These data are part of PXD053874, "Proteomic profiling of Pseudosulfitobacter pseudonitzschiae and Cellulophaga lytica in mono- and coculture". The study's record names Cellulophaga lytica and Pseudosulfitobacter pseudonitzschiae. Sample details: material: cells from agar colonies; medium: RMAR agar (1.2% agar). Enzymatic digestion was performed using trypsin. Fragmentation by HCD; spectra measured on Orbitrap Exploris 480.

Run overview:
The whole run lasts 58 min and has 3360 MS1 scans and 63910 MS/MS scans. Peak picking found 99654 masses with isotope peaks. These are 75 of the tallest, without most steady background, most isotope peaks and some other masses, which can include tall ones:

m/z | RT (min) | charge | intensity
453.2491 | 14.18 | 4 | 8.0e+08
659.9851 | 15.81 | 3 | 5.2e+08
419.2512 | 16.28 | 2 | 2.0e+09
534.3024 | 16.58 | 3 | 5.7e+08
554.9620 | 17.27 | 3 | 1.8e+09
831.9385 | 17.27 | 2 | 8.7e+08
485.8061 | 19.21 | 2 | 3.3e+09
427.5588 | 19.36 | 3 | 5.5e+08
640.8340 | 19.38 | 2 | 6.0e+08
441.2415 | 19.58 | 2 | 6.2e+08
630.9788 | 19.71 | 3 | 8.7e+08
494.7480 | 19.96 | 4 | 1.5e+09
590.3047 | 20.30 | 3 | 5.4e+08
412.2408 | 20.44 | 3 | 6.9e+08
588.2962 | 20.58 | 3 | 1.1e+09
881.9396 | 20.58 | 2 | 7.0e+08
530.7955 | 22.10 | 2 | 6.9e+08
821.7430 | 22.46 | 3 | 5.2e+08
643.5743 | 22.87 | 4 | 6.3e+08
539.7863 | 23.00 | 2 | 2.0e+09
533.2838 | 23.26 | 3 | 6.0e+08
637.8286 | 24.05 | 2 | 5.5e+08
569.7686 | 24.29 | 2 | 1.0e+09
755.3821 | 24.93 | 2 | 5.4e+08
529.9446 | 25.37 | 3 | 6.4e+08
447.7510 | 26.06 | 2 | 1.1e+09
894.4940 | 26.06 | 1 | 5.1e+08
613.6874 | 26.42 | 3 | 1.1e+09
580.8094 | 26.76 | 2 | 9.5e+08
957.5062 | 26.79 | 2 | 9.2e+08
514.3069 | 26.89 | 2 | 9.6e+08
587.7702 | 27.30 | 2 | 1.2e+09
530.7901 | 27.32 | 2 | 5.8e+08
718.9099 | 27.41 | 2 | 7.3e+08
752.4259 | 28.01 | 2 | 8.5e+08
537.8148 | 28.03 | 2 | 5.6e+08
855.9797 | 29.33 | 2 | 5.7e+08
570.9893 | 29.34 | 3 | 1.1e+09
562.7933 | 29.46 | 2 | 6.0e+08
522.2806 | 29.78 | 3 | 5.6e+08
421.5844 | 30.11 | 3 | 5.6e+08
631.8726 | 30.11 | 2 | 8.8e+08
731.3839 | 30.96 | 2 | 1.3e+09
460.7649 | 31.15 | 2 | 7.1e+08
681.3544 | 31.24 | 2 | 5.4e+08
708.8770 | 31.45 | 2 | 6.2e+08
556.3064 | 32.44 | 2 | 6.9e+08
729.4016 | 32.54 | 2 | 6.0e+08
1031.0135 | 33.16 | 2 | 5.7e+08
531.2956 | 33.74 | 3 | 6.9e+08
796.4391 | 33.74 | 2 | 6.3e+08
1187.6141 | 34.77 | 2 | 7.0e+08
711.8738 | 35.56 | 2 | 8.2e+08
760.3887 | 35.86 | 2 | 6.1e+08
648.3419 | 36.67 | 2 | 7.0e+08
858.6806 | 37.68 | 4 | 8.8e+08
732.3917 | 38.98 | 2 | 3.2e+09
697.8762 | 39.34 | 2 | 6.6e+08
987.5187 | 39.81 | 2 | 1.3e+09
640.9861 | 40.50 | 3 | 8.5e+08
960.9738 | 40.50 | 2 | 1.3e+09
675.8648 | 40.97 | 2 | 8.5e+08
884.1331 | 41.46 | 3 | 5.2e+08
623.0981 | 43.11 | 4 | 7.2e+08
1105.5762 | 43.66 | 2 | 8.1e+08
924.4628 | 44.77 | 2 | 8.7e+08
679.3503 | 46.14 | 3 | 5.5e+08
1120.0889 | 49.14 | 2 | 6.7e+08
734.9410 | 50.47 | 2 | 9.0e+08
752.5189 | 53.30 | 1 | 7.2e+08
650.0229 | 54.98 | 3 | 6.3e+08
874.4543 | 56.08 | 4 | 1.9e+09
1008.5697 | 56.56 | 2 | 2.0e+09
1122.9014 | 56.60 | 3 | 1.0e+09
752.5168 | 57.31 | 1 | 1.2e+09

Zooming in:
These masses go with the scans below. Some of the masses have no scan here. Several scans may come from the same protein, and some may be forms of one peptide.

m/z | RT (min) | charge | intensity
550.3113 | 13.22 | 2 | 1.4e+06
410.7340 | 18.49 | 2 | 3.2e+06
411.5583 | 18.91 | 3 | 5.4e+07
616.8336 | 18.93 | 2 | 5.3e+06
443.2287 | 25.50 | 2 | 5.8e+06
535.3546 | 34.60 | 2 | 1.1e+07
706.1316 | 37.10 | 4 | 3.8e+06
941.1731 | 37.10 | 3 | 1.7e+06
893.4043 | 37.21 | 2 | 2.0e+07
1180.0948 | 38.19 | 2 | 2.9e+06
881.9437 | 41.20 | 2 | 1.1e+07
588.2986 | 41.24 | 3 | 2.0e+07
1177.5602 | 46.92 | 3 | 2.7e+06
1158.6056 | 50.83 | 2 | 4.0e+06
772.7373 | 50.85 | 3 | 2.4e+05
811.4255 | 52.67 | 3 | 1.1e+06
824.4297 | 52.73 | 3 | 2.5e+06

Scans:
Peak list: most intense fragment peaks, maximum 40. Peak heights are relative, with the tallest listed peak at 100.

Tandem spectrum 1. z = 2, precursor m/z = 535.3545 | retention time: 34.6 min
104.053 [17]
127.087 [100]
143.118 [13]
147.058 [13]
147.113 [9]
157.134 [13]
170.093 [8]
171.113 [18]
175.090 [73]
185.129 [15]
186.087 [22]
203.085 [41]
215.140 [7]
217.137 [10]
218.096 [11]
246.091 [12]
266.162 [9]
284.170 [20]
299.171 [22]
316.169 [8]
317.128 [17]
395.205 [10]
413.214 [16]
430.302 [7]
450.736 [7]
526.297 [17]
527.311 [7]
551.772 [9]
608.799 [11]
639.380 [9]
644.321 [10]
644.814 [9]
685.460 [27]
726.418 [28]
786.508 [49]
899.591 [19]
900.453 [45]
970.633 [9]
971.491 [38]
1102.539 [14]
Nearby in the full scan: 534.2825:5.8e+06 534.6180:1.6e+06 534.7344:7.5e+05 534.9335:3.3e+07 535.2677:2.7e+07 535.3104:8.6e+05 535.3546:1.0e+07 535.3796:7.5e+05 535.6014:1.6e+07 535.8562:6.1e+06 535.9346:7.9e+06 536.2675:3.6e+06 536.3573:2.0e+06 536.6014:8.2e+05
Fragment annotation: 147.113: y1, 430.302: y4, 685.460: y7, 786.508: y8, 899.591: y9, 970.633: y10, 171.113: b2, 143.118: a2
Interpretation: VAITGVVGILK
ID confidence: 0.99
From: Amidohydrolase (Celly_2769, F0RB09)

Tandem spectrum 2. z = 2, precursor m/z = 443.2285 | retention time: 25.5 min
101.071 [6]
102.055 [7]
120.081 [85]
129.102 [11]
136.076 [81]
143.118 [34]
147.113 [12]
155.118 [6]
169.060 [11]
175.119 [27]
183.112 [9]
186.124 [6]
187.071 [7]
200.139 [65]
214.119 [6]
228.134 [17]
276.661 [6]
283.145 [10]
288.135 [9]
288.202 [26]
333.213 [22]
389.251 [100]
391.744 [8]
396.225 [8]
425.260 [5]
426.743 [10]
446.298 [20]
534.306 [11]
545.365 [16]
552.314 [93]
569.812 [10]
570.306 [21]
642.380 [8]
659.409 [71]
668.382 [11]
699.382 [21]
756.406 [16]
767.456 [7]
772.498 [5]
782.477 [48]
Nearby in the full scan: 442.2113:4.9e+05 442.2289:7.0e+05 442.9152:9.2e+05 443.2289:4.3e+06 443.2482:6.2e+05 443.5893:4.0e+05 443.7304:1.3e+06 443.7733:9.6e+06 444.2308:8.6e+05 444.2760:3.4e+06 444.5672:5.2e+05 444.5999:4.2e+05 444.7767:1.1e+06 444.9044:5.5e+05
Fragment annotation: 175.119: y1, 288.202: y2, 389.251: y3, 552.314: y4, 276.661: y4^2+, 699.382: y5, 756.406: y6, 187.071: b2, 534.306: y4-18, 169.060: b2-18, 102.055: a1, 120.081: imm. F, 136.076: imm. Y
Interpretation: EGFYTIR
ID confidence: 0.99
From: Putative oxidoreductase (Celly_2556, F0RIM9)
Further peaks fit a co-eluting peptide: NLNVLSVK (2+), giving 147.113: y1, 228.134: b2, 333.213: y3, 446.298: y4, 545.365: y5, 659.409: y6, 772.498: y7

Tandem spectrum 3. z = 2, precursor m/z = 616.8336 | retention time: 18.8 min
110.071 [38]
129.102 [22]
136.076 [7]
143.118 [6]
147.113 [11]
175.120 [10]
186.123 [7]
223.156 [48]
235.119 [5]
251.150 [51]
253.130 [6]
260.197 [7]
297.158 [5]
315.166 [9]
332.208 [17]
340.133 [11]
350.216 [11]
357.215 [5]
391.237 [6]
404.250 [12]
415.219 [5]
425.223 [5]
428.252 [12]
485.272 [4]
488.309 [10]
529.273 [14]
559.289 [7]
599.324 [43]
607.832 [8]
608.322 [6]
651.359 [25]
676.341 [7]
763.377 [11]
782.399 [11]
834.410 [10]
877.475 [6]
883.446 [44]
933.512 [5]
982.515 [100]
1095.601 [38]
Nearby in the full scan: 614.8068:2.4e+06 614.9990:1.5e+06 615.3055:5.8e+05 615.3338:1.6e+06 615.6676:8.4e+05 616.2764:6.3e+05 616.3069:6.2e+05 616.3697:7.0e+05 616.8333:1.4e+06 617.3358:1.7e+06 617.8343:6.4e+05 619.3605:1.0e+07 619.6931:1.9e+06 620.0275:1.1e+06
Fragment annotation: 175.120: y1, 651.359: y5, 782.399: y6, 883.446: y7, 982.515: y8, 1095.601: y9, 251.150: b2, 350.216: b3, 332.208: b3-18, 223.156: a2, 607.832: parent-18^2+, 608.322: parent-17^2+, 235.119: internal PH, 110.071: imm. H
Interpretation: HLVTMPHIER
ID confidence: 0.99
From: Phosphoribosylformylglycinamidine synthase (purL, F0RIM6)

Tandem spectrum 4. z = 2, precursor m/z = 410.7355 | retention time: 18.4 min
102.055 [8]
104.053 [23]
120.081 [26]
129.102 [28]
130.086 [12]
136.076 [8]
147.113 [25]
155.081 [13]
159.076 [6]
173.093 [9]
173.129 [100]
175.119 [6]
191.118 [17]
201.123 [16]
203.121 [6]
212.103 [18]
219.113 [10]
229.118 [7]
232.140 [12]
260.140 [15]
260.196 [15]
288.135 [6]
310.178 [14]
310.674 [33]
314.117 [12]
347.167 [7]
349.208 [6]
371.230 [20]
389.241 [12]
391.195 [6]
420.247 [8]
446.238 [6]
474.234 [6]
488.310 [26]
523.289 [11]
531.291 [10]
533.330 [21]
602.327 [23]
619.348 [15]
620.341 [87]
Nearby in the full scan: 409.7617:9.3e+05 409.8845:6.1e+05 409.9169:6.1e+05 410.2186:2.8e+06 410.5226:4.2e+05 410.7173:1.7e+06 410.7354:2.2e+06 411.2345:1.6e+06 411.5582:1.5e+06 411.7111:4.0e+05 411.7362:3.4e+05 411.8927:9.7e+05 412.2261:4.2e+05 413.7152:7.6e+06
Fragment annotation: 147.113: y1, 349.208: y3, 420.247: y4, 533.330: y5, 288.135: b2, 129.102: y1-18, 130.086: y1-17, 260.140: a2
Interpretation: TWIATTK
ID confidence: 0.80
Close rivals: SLPNVYK - 0.05
Another sequence also explains some of the peaks.
From: Putative oxidoreductase (Celly_2556, F0RIM9), if the peptide is right

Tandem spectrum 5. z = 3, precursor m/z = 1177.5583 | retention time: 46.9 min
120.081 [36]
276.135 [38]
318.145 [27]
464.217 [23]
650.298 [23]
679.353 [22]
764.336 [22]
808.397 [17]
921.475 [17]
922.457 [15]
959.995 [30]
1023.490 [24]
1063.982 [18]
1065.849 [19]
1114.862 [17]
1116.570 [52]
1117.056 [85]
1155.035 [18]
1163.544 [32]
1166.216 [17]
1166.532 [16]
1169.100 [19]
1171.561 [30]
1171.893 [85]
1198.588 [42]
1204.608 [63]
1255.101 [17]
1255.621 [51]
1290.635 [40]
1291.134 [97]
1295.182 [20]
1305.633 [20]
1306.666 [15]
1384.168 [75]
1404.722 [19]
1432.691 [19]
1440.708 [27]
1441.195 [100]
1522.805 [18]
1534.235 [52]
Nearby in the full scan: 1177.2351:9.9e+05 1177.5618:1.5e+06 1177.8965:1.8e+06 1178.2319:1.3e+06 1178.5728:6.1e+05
Fragment annotation: none
Interpretation: no reliable match

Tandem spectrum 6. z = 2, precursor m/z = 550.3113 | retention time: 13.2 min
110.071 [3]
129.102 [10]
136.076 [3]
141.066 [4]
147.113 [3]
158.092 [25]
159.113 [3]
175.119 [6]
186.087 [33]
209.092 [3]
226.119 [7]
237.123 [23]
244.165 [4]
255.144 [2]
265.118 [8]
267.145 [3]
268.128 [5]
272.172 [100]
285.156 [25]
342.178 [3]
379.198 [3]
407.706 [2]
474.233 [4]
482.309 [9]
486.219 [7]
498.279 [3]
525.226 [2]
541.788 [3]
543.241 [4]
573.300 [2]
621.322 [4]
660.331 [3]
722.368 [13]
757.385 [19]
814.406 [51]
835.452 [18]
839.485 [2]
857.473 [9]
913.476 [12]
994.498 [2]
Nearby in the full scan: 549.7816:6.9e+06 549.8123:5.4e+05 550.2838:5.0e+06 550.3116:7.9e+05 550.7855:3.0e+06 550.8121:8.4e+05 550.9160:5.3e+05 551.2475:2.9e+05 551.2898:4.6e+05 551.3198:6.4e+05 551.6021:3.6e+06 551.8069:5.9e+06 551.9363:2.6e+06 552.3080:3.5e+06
Fragment annotation: 147.113: y1, 244.165: y2, 857.473: y8, 129.102: y1-18, 226.119: b2-17, 272.172: a3, 541.788: parent-17^2+
Interpretation: NKGESLLNPK
ID confidence: 0.90
From: Aminopeptidase N (Celly_2761, F0RB01)
Further peaks fit a co-eluting peptide: NAVGPSVSDPR (2+), giving 175.119: y1, 186.087: b2, 285.156: b3, 342.178: b4, 474.233: y4, 573.300: y5, 660.331: y6, 757.385: y7, 814.406: y8, 913.476: y9

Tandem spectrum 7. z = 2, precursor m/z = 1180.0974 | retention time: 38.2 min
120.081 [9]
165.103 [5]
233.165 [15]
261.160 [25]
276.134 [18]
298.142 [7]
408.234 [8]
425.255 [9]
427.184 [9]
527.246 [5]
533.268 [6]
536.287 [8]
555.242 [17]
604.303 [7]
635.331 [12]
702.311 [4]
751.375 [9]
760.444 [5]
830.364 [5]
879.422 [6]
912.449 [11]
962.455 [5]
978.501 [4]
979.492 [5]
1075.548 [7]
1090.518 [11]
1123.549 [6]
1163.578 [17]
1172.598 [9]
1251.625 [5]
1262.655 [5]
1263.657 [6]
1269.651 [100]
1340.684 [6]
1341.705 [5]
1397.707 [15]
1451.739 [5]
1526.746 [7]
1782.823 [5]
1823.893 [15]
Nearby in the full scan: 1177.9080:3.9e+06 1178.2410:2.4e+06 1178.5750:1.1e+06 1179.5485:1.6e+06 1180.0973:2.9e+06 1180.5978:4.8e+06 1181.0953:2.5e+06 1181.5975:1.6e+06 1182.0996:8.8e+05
Fragment annotation: 760.444: y8, 1075.548: y11, 1172.598: y12, 1269.651: y13, 635.331: y13^2+, 1340.684: y14, 1397.707: y15, 1526.746: y16, 1823.893: y19, 912.449: y19^2+, 261.160: b2, 408.234: b3, 536.287: b4, 962.455: b8, 1090.518: b10, 1251.625: y13-18, 233.165: a2, 276.134: internal FQ, 298.142: internal PAE, 427.184: internal PAEE, 555.242: internal PAEEGA, 120.081: imm. F
Interpretation: FIFQPAEEGAPPGEEGGAALMIK
ID confidence: 0.90
From: Amidohydrolase (Celly_2769, F0RB09)
Further peaks fit a co-eluting peptide: FAMNLTDDGMVGQQVFAGEATR (2+), giving 533.268: y5, 604.303: y6, 751.375: y7, 978.501: y9, 1163.578: y11, 1262.655: y12

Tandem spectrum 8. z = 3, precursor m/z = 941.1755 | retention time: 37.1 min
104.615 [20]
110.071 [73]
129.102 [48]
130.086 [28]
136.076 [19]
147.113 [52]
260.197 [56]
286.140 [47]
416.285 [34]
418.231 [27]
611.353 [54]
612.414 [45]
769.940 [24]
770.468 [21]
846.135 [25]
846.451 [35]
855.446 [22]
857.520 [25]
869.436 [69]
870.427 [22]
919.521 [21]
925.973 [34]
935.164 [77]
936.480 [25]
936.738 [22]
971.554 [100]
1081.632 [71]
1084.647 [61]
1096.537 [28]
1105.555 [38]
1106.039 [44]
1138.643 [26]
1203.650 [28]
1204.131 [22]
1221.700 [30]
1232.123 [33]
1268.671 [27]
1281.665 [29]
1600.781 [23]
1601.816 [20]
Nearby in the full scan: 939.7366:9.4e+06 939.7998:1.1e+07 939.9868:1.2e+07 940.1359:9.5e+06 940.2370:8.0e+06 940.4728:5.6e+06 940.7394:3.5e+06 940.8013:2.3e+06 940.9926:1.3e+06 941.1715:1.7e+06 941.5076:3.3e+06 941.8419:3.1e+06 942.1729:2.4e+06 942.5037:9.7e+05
Fragment annotation: 147.113: y1, 260.197: y2, 416.285: y4, 612.414: y6, 770.468: y8, 857.520: y9, 971.554: y10, 1084.647: y11, 1221.700: y12, 611.353: y12^2+, 769.940: y15^2+, 919.521: y18^2+, 1081.632: y21^2+, 1138.643: y22^2+, 1268.671: y24^2+, 286.140: b3, 1600.781: b15, 869.436: b16^2+, 925.973: b17^2+, 1105.555: b21^2+, 1232.123: b24^2+, 1281.665: b25^2+, 129.102: y1-18, 130.086: y1-17, 1096.537: b21-18^2+, 935.164: parent-18^3+, 110.071: imm. H
Interpretation: EGVMENPKVDAIFGLHINSGTPVGVIK
ID confidence: 0.99
From: Amidohydrolase (Celly_2769, F0RB09)

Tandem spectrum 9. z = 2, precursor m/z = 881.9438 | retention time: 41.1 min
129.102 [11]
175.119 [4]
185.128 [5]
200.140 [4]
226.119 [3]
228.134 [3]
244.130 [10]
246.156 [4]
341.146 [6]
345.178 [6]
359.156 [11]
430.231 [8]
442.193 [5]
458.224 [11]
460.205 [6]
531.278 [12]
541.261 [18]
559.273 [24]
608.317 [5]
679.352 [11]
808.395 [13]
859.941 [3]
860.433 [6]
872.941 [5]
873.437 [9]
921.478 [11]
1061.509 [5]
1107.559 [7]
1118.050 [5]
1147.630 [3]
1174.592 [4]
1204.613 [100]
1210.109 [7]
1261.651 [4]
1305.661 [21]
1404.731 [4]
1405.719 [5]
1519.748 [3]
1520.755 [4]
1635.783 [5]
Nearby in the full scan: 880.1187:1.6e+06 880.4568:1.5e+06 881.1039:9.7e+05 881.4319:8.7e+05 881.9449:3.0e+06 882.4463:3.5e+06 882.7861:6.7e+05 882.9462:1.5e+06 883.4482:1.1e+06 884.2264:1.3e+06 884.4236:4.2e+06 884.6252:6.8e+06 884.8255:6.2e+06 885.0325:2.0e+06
Fragment annotation: 175.119: y1, 246.156: y2, 608.317: y5, 679.352: y6, 808.395: y7, 921.478: y8, 1107.559: y9, 1204.613: y10, 1305.661: y11, 1404.731: y12, 1519.748: y13, 244.130: b2, 359.156: b3, 458.224: b4, 559.273: b5, 226.119: b2-18, 341.146: b3-18, 541.261: b5-18, 430.231: a4, 531.278: a5, 872.941: parent-18^2+, 873.437: parent-17^2+, 1520.755: y13 isotope
Interpretation: KDDVTPWLEAFTNAR
ID confidence: 0.99
From: Phosphoribosylformylglycinamidine synthase (purL, F0RIM6)

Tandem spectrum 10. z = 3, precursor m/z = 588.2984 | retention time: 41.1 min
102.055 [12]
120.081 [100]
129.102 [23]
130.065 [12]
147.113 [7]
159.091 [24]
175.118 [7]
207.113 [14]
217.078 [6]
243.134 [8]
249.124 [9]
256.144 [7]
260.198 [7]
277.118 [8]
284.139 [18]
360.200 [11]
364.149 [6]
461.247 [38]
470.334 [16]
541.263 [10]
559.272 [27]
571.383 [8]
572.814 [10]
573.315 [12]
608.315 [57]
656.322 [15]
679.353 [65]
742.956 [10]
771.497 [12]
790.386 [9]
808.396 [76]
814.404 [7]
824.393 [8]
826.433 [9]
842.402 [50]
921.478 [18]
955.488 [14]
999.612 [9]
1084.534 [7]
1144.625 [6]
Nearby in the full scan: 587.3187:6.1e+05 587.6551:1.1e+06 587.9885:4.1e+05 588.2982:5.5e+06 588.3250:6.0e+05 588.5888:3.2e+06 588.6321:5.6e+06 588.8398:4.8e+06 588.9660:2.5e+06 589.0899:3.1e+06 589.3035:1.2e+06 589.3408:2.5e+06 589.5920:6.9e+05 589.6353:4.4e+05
Same neutral mass as scan 9, at another charge and at about the same time. The peaks in common include that scan's b5, y1, y5, y6, y7 and y8.
Fragment annotation: 175.118: y1, 360.200: y3, 461.247: y4, 608.315: y5, 679.353: y6, 808.396: y7, 921.478: y8, 559.272: b5, 656.322: b6, 842.402: b7, 955.488: b8, 1084.534: b9, 790.386: y7-18, 541.263: b5-18, 824.393: b7-18, 814.404: a7, 243.134: internal LE, 249.124: internal FT, 256.144: internal PW-28, 284.139: internal PW, 102.055: imm. E, 120.081: imm. F, 159.091: imm. W
Interpretation: KDDVTPWLEAFTNAR
ID confidence: 0.99
From: Phosphoribosylformylglycinamidine synthase (purL, F0RIM6)
Further peaks fit a co-eluting peptide: FSEFLDKPFLKDLTVTPIIK (4+), giving 147.113: y1, 260.198: y2, 364.149: b3, 470.334: y4, 571.383: y5, 771.497: y7, 999.612: y9

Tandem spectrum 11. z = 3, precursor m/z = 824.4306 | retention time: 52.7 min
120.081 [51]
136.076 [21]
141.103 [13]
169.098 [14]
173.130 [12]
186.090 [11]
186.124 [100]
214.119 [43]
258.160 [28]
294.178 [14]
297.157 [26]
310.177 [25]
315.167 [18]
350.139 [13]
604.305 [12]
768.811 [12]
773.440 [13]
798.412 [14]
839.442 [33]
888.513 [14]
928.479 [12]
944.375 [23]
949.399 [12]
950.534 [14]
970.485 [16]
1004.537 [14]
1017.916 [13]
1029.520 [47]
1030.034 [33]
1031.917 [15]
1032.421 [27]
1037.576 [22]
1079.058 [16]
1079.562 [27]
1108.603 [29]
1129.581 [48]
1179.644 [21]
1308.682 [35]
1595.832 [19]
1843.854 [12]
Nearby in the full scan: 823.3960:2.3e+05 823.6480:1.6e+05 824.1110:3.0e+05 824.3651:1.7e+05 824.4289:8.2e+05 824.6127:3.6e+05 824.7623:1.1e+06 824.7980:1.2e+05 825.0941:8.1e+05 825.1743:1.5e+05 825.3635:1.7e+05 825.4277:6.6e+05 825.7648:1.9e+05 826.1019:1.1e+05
Fragment annotation: 310.177: y2, 950.534: y8, 1037.576: y9, 1108.603: y10, 1179.644: y11, 1308.682: y12, 1595.832: y15, 798.412: y15^2+, 1029.520: y19^2+, 1079.058: y20^2+, 1129.581: y21^2+, 214.119: b2, 315.167: b3, 297.157: b3-18, 186.124: a2, 120.081: imm. F, 136.076: imm. Y, 1079.562: y20^2+ isotope
Interpretation: NVTVSDFLSSIEAASGINLKDYK
ID confidence: 0.99
From: Aminopeptidase N (Celly_2761, F0RB01)

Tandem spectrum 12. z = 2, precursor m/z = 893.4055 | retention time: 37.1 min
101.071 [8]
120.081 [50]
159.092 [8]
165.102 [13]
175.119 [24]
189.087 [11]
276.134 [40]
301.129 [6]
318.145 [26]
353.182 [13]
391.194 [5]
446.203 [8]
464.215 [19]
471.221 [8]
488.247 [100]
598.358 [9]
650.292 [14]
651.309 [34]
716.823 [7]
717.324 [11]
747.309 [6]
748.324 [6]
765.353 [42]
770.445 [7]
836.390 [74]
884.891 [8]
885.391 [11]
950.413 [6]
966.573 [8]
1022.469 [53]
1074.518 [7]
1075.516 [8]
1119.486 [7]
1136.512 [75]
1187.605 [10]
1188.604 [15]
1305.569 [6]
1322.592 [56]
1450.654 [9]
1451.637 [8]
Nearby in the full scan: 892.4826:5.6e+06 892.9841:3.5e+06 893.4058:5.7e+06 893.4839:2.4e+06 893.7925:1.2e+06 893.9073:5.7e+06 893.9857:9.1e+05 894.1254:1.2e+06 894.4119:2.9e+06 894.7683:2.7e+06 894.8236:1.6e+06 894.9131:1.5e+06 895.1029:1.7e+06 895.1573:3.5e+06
Fragment annotation: 175.119: y1, 391.194: y3, 488.247: y4, 651.309: y5, 765.353: y6, 836.390: y7, 1022.469: y8, 1136.512: y9, 1322.592: y10, 1450.654: y11, 189.087: b2, 464.215: b4, 650.292: b5, 950.413: b7, 471.221: y4-17, 748.324: y6-17, 1119.486: y9-17, 1305.569: y10-17, 716.823: y11-18^2+, 318.145: b3-18, 446.203: b4-18, 747.309: b6-17, 884.891: parent-17^2+, 276.134: internal FQ, 301.129: internal WN, 101.071: imm. Q, 120.081: imm. F, 159.092: imm. W, 717.324: y11-18^2+ isotope, 885.391: parent-17^2+ isotope
Interpretation: STFQWNWANYPTDR
ID confidence: 0.99
From: Phosphoribosylformylglycinamidine synthase (purL, F0RIM6)

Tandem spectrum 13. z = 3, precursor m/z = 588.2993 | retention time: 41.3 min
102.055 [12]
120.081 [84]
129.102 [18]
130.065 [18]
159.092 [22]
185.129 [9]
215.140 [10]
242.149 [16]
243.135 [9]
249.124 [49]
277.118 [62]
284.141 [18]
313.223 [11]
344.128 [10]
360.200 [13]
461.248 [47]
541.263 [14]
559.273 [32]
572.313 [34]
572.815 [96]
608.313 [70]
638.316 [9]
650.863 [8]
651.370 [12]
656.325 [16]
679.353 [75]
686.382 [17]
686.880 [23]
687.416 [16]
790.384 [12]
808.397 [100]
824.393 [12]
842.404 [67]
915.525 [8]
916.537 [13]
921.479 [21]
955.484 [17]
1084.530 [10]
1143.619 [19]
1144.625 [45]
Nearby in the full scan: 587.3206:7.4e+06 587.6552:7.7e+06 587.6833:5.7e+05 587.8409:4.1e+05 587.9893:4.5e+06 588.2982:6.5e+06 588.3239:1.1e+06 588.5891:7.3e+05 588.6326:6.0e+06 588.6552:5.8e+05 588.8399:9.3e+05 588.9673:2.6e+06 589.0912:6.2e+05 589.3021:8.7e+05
Same precursor as scan 10 and at about the same time. Recurring here: that scan's b8, b9, y3, y4, y5, y6, y7 and y8.
Fragment annotation: 360.200: y3, 461.248: y4, 608.313: y5, 679.353: y6, 808.397: y7, 921.479: y8, 559.273: b5, 656.325: b6, 842.404: b7, 955.484: b8, 1084.530: b9, 790.384: y7-18, 541.263: b5-18, 638.316: b6-18, 824.393: b7-18, 215.140: internal LE-28, 243.135: internal LE, 249.124: internal FT, 284.141: internal PW, 102.055: imm. E, 120.081: imm. F, 159.092: imm. W
Interpretation: KDDVTPWLEAFTNAR
ID confidence: 0.99
From: Phosphoribosylformylglycinamidine synthase (purL, F0RIM6)

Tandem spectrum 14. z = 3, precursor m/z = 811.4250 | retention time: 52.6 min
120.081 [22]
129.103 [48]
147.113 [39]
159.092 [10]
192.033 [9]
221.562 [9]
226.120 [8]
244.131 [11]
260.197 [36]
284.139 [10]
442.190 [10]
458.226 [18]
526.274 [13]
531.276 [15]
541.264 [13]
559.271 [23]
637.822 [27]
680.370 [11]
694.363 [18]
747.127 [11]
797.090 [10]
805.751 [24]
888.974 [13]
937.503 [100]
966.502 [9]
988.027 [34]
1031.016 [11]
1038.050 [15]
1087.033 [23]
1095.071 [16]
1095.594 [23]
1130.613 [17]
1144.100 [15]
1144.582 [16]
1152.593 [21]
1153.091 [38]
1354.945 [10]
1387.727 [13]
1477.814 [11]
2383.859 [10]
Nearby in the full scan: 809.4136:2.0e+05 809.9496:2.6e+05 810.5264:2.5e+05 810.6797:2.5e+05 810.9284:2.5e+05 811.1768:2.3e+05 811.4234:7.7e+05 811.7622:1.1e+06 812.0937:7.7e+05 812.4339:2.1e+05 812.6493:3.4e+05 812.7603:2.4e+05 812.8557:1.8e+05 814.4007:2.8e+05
Compared with scan 9, this peptide measures about 669.38 Da heavier. Shared peaks include scan 9's b2, b4 and b5.
Fragment annotation: 147.113: y1, 260.197: y2, 888.974: y14^2+, 937.503: y15^2+, 988.027: y16^2+, 1095.071: y18^2+, 1152.593: y19^2+, 244.131: b2, 458.226: b4, 559.271: b5, 1087.033: b18^2+, 129.103: y1-18, 226.120: b2-18, 541.264: b5-18, 531.276: a5, 805.751: parent-17^3+, 284.139: internal PW, 120.081: imm. F, 159.092: imm. W, 1153.091: y19^2+ isotope
Interpretation: KDDVTPWLEAFTNAREWILK
ID confidence: 0.90
From: Phosphoribosylformylglycinamidine synthase (purL, F0RIM6)

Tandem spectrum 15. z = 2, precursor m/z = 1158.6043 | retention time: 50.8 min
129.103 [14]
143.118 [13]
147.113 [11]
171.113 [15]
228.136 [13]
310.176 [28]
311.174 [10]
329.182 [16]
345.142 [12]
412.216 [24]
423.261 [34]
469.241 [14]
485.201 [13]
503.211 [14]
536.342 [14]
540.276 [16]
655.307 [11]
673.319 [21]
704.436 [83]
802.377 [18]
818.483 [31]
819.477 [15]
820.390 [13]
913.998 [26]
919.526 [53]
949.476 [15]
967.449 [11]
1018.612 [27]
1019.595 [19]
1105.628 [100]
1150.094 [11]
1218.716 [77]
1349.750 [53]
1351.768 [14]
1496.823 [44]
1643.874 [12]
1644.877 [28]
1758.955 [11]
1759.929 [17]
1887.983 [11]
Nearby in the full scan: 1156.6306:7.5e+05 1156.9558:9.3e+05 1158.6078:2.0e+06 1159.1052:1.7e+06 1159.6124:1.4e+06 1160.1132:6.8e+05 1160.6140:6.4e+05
Fragment annotation: 147.113: y1, 310.176: y2, 423.261: y3, 536.342: y4, 704.436: y6, 818.483: y7, 919.526: y8, 1018.612: y9, 1105.628: y10, 1218.716: y11, 1349.750: y12, 1496.823: y13, 1643.874: y14, 171.113: b2, 228.136: b3, 329.182: b4, 673.319: b8, 820.390: b9, 967.449: b10, 129.103: y1-18, 311.174: b4-18, 412.216: b5-18, 469.241: b6-18, 540.276: b7-18, 655.307: b8-18, 802.377: b9-18, 143.118: a2, 1150.094: parent-17^2+, 345.142: internal TGAD
Interpretation: AVGTTGADFFMLSVTNPALLYK
ID confidence: 0.99
From: Putative oxidoreductase (Celly_2556, F0RIM9)

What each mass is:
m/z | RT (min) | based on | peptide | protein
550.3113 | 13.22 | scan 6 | NKGESLLNPK | Aminopeptidase N (F0RB01)
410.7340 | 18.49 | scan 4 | TWIATTK (uncertain) | Putative oxidoreductase (F0RIM9), if the peptide is right
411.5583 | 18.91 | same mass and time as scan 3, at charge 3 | HLVTMPHIER | purL
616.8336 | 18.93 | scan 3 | HLVTMPHIER | purL
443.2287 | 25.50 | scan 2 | EGFYTIR | Putative oxidoreductase (F0RIM9)
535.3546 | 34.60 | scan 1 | VAITGVVGILK | Amidohydrolase (F0RB09)
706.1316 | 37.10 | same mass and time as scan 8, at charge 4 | EGVMENPKVDAIFGLHINSGTPVGVIK | Amidohydrolase (F0RB09)
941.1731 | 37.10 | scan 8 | EGVMENPKVDAIFGLHINSGTPVGVIK | Amidohydrolase (F0RB09)
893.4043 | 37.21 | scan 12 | STFQWNWANYPTDR | purL
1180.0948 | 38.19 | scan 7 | FIFQPAEEGAPPGEEGGAALMIK | Amidohydrolase (F0RB09)
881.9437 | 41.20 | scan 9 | KDDVTPWLEAFTNAR | purL
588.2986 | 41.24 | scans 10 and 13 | KDDVTPWLEAFTNAR | purL
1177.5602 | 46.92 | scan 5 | not assigned | -
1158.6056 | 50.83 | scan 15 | AVGTTGADFFMLSVTNPALLYK | Putative oxidoreductase (F0RIM9)
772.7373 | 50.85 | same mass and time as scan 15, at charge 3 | AVGTTGADFFMLSVTNPALLYK | Putative oxidoreductase (F0RIM9)
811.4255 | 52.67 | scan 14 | KDDVTPWLEAFTNAREWILK | purL
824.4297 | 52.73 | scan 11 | NVTVSDFLSSIEAASGINLKDYK | Aminopeptidase N (F0RB01)

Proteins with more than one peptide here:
- Scans 1, 7 and 8: 3 peptides of Amidohydrolase (Celly_2769, F0RB09). These scans cover residues 75-85 and 160-209 of its 426 residues.
- Scans 2 and 15: 2 peptides of Putative oxidoreductase (Celly_2556, F0RIM9). These scans cover residues 85-106 and 315-321 of its 342 residues. Scan 4 may belong here too.
- Scans 3, 9, 10, 12, 13 and 14: 4 peptides of Phosphoribosylformylglycinamidine synthase (purL, F0RIM6). These scans cover residues 1185-1228 of its 1231 residues.
- Scans 6 and 11: 2 peptides of Aminopeptidase N (Celly_2761, F0RB01). These scans cover residues 363-372 and 413-435 of its 696 residues.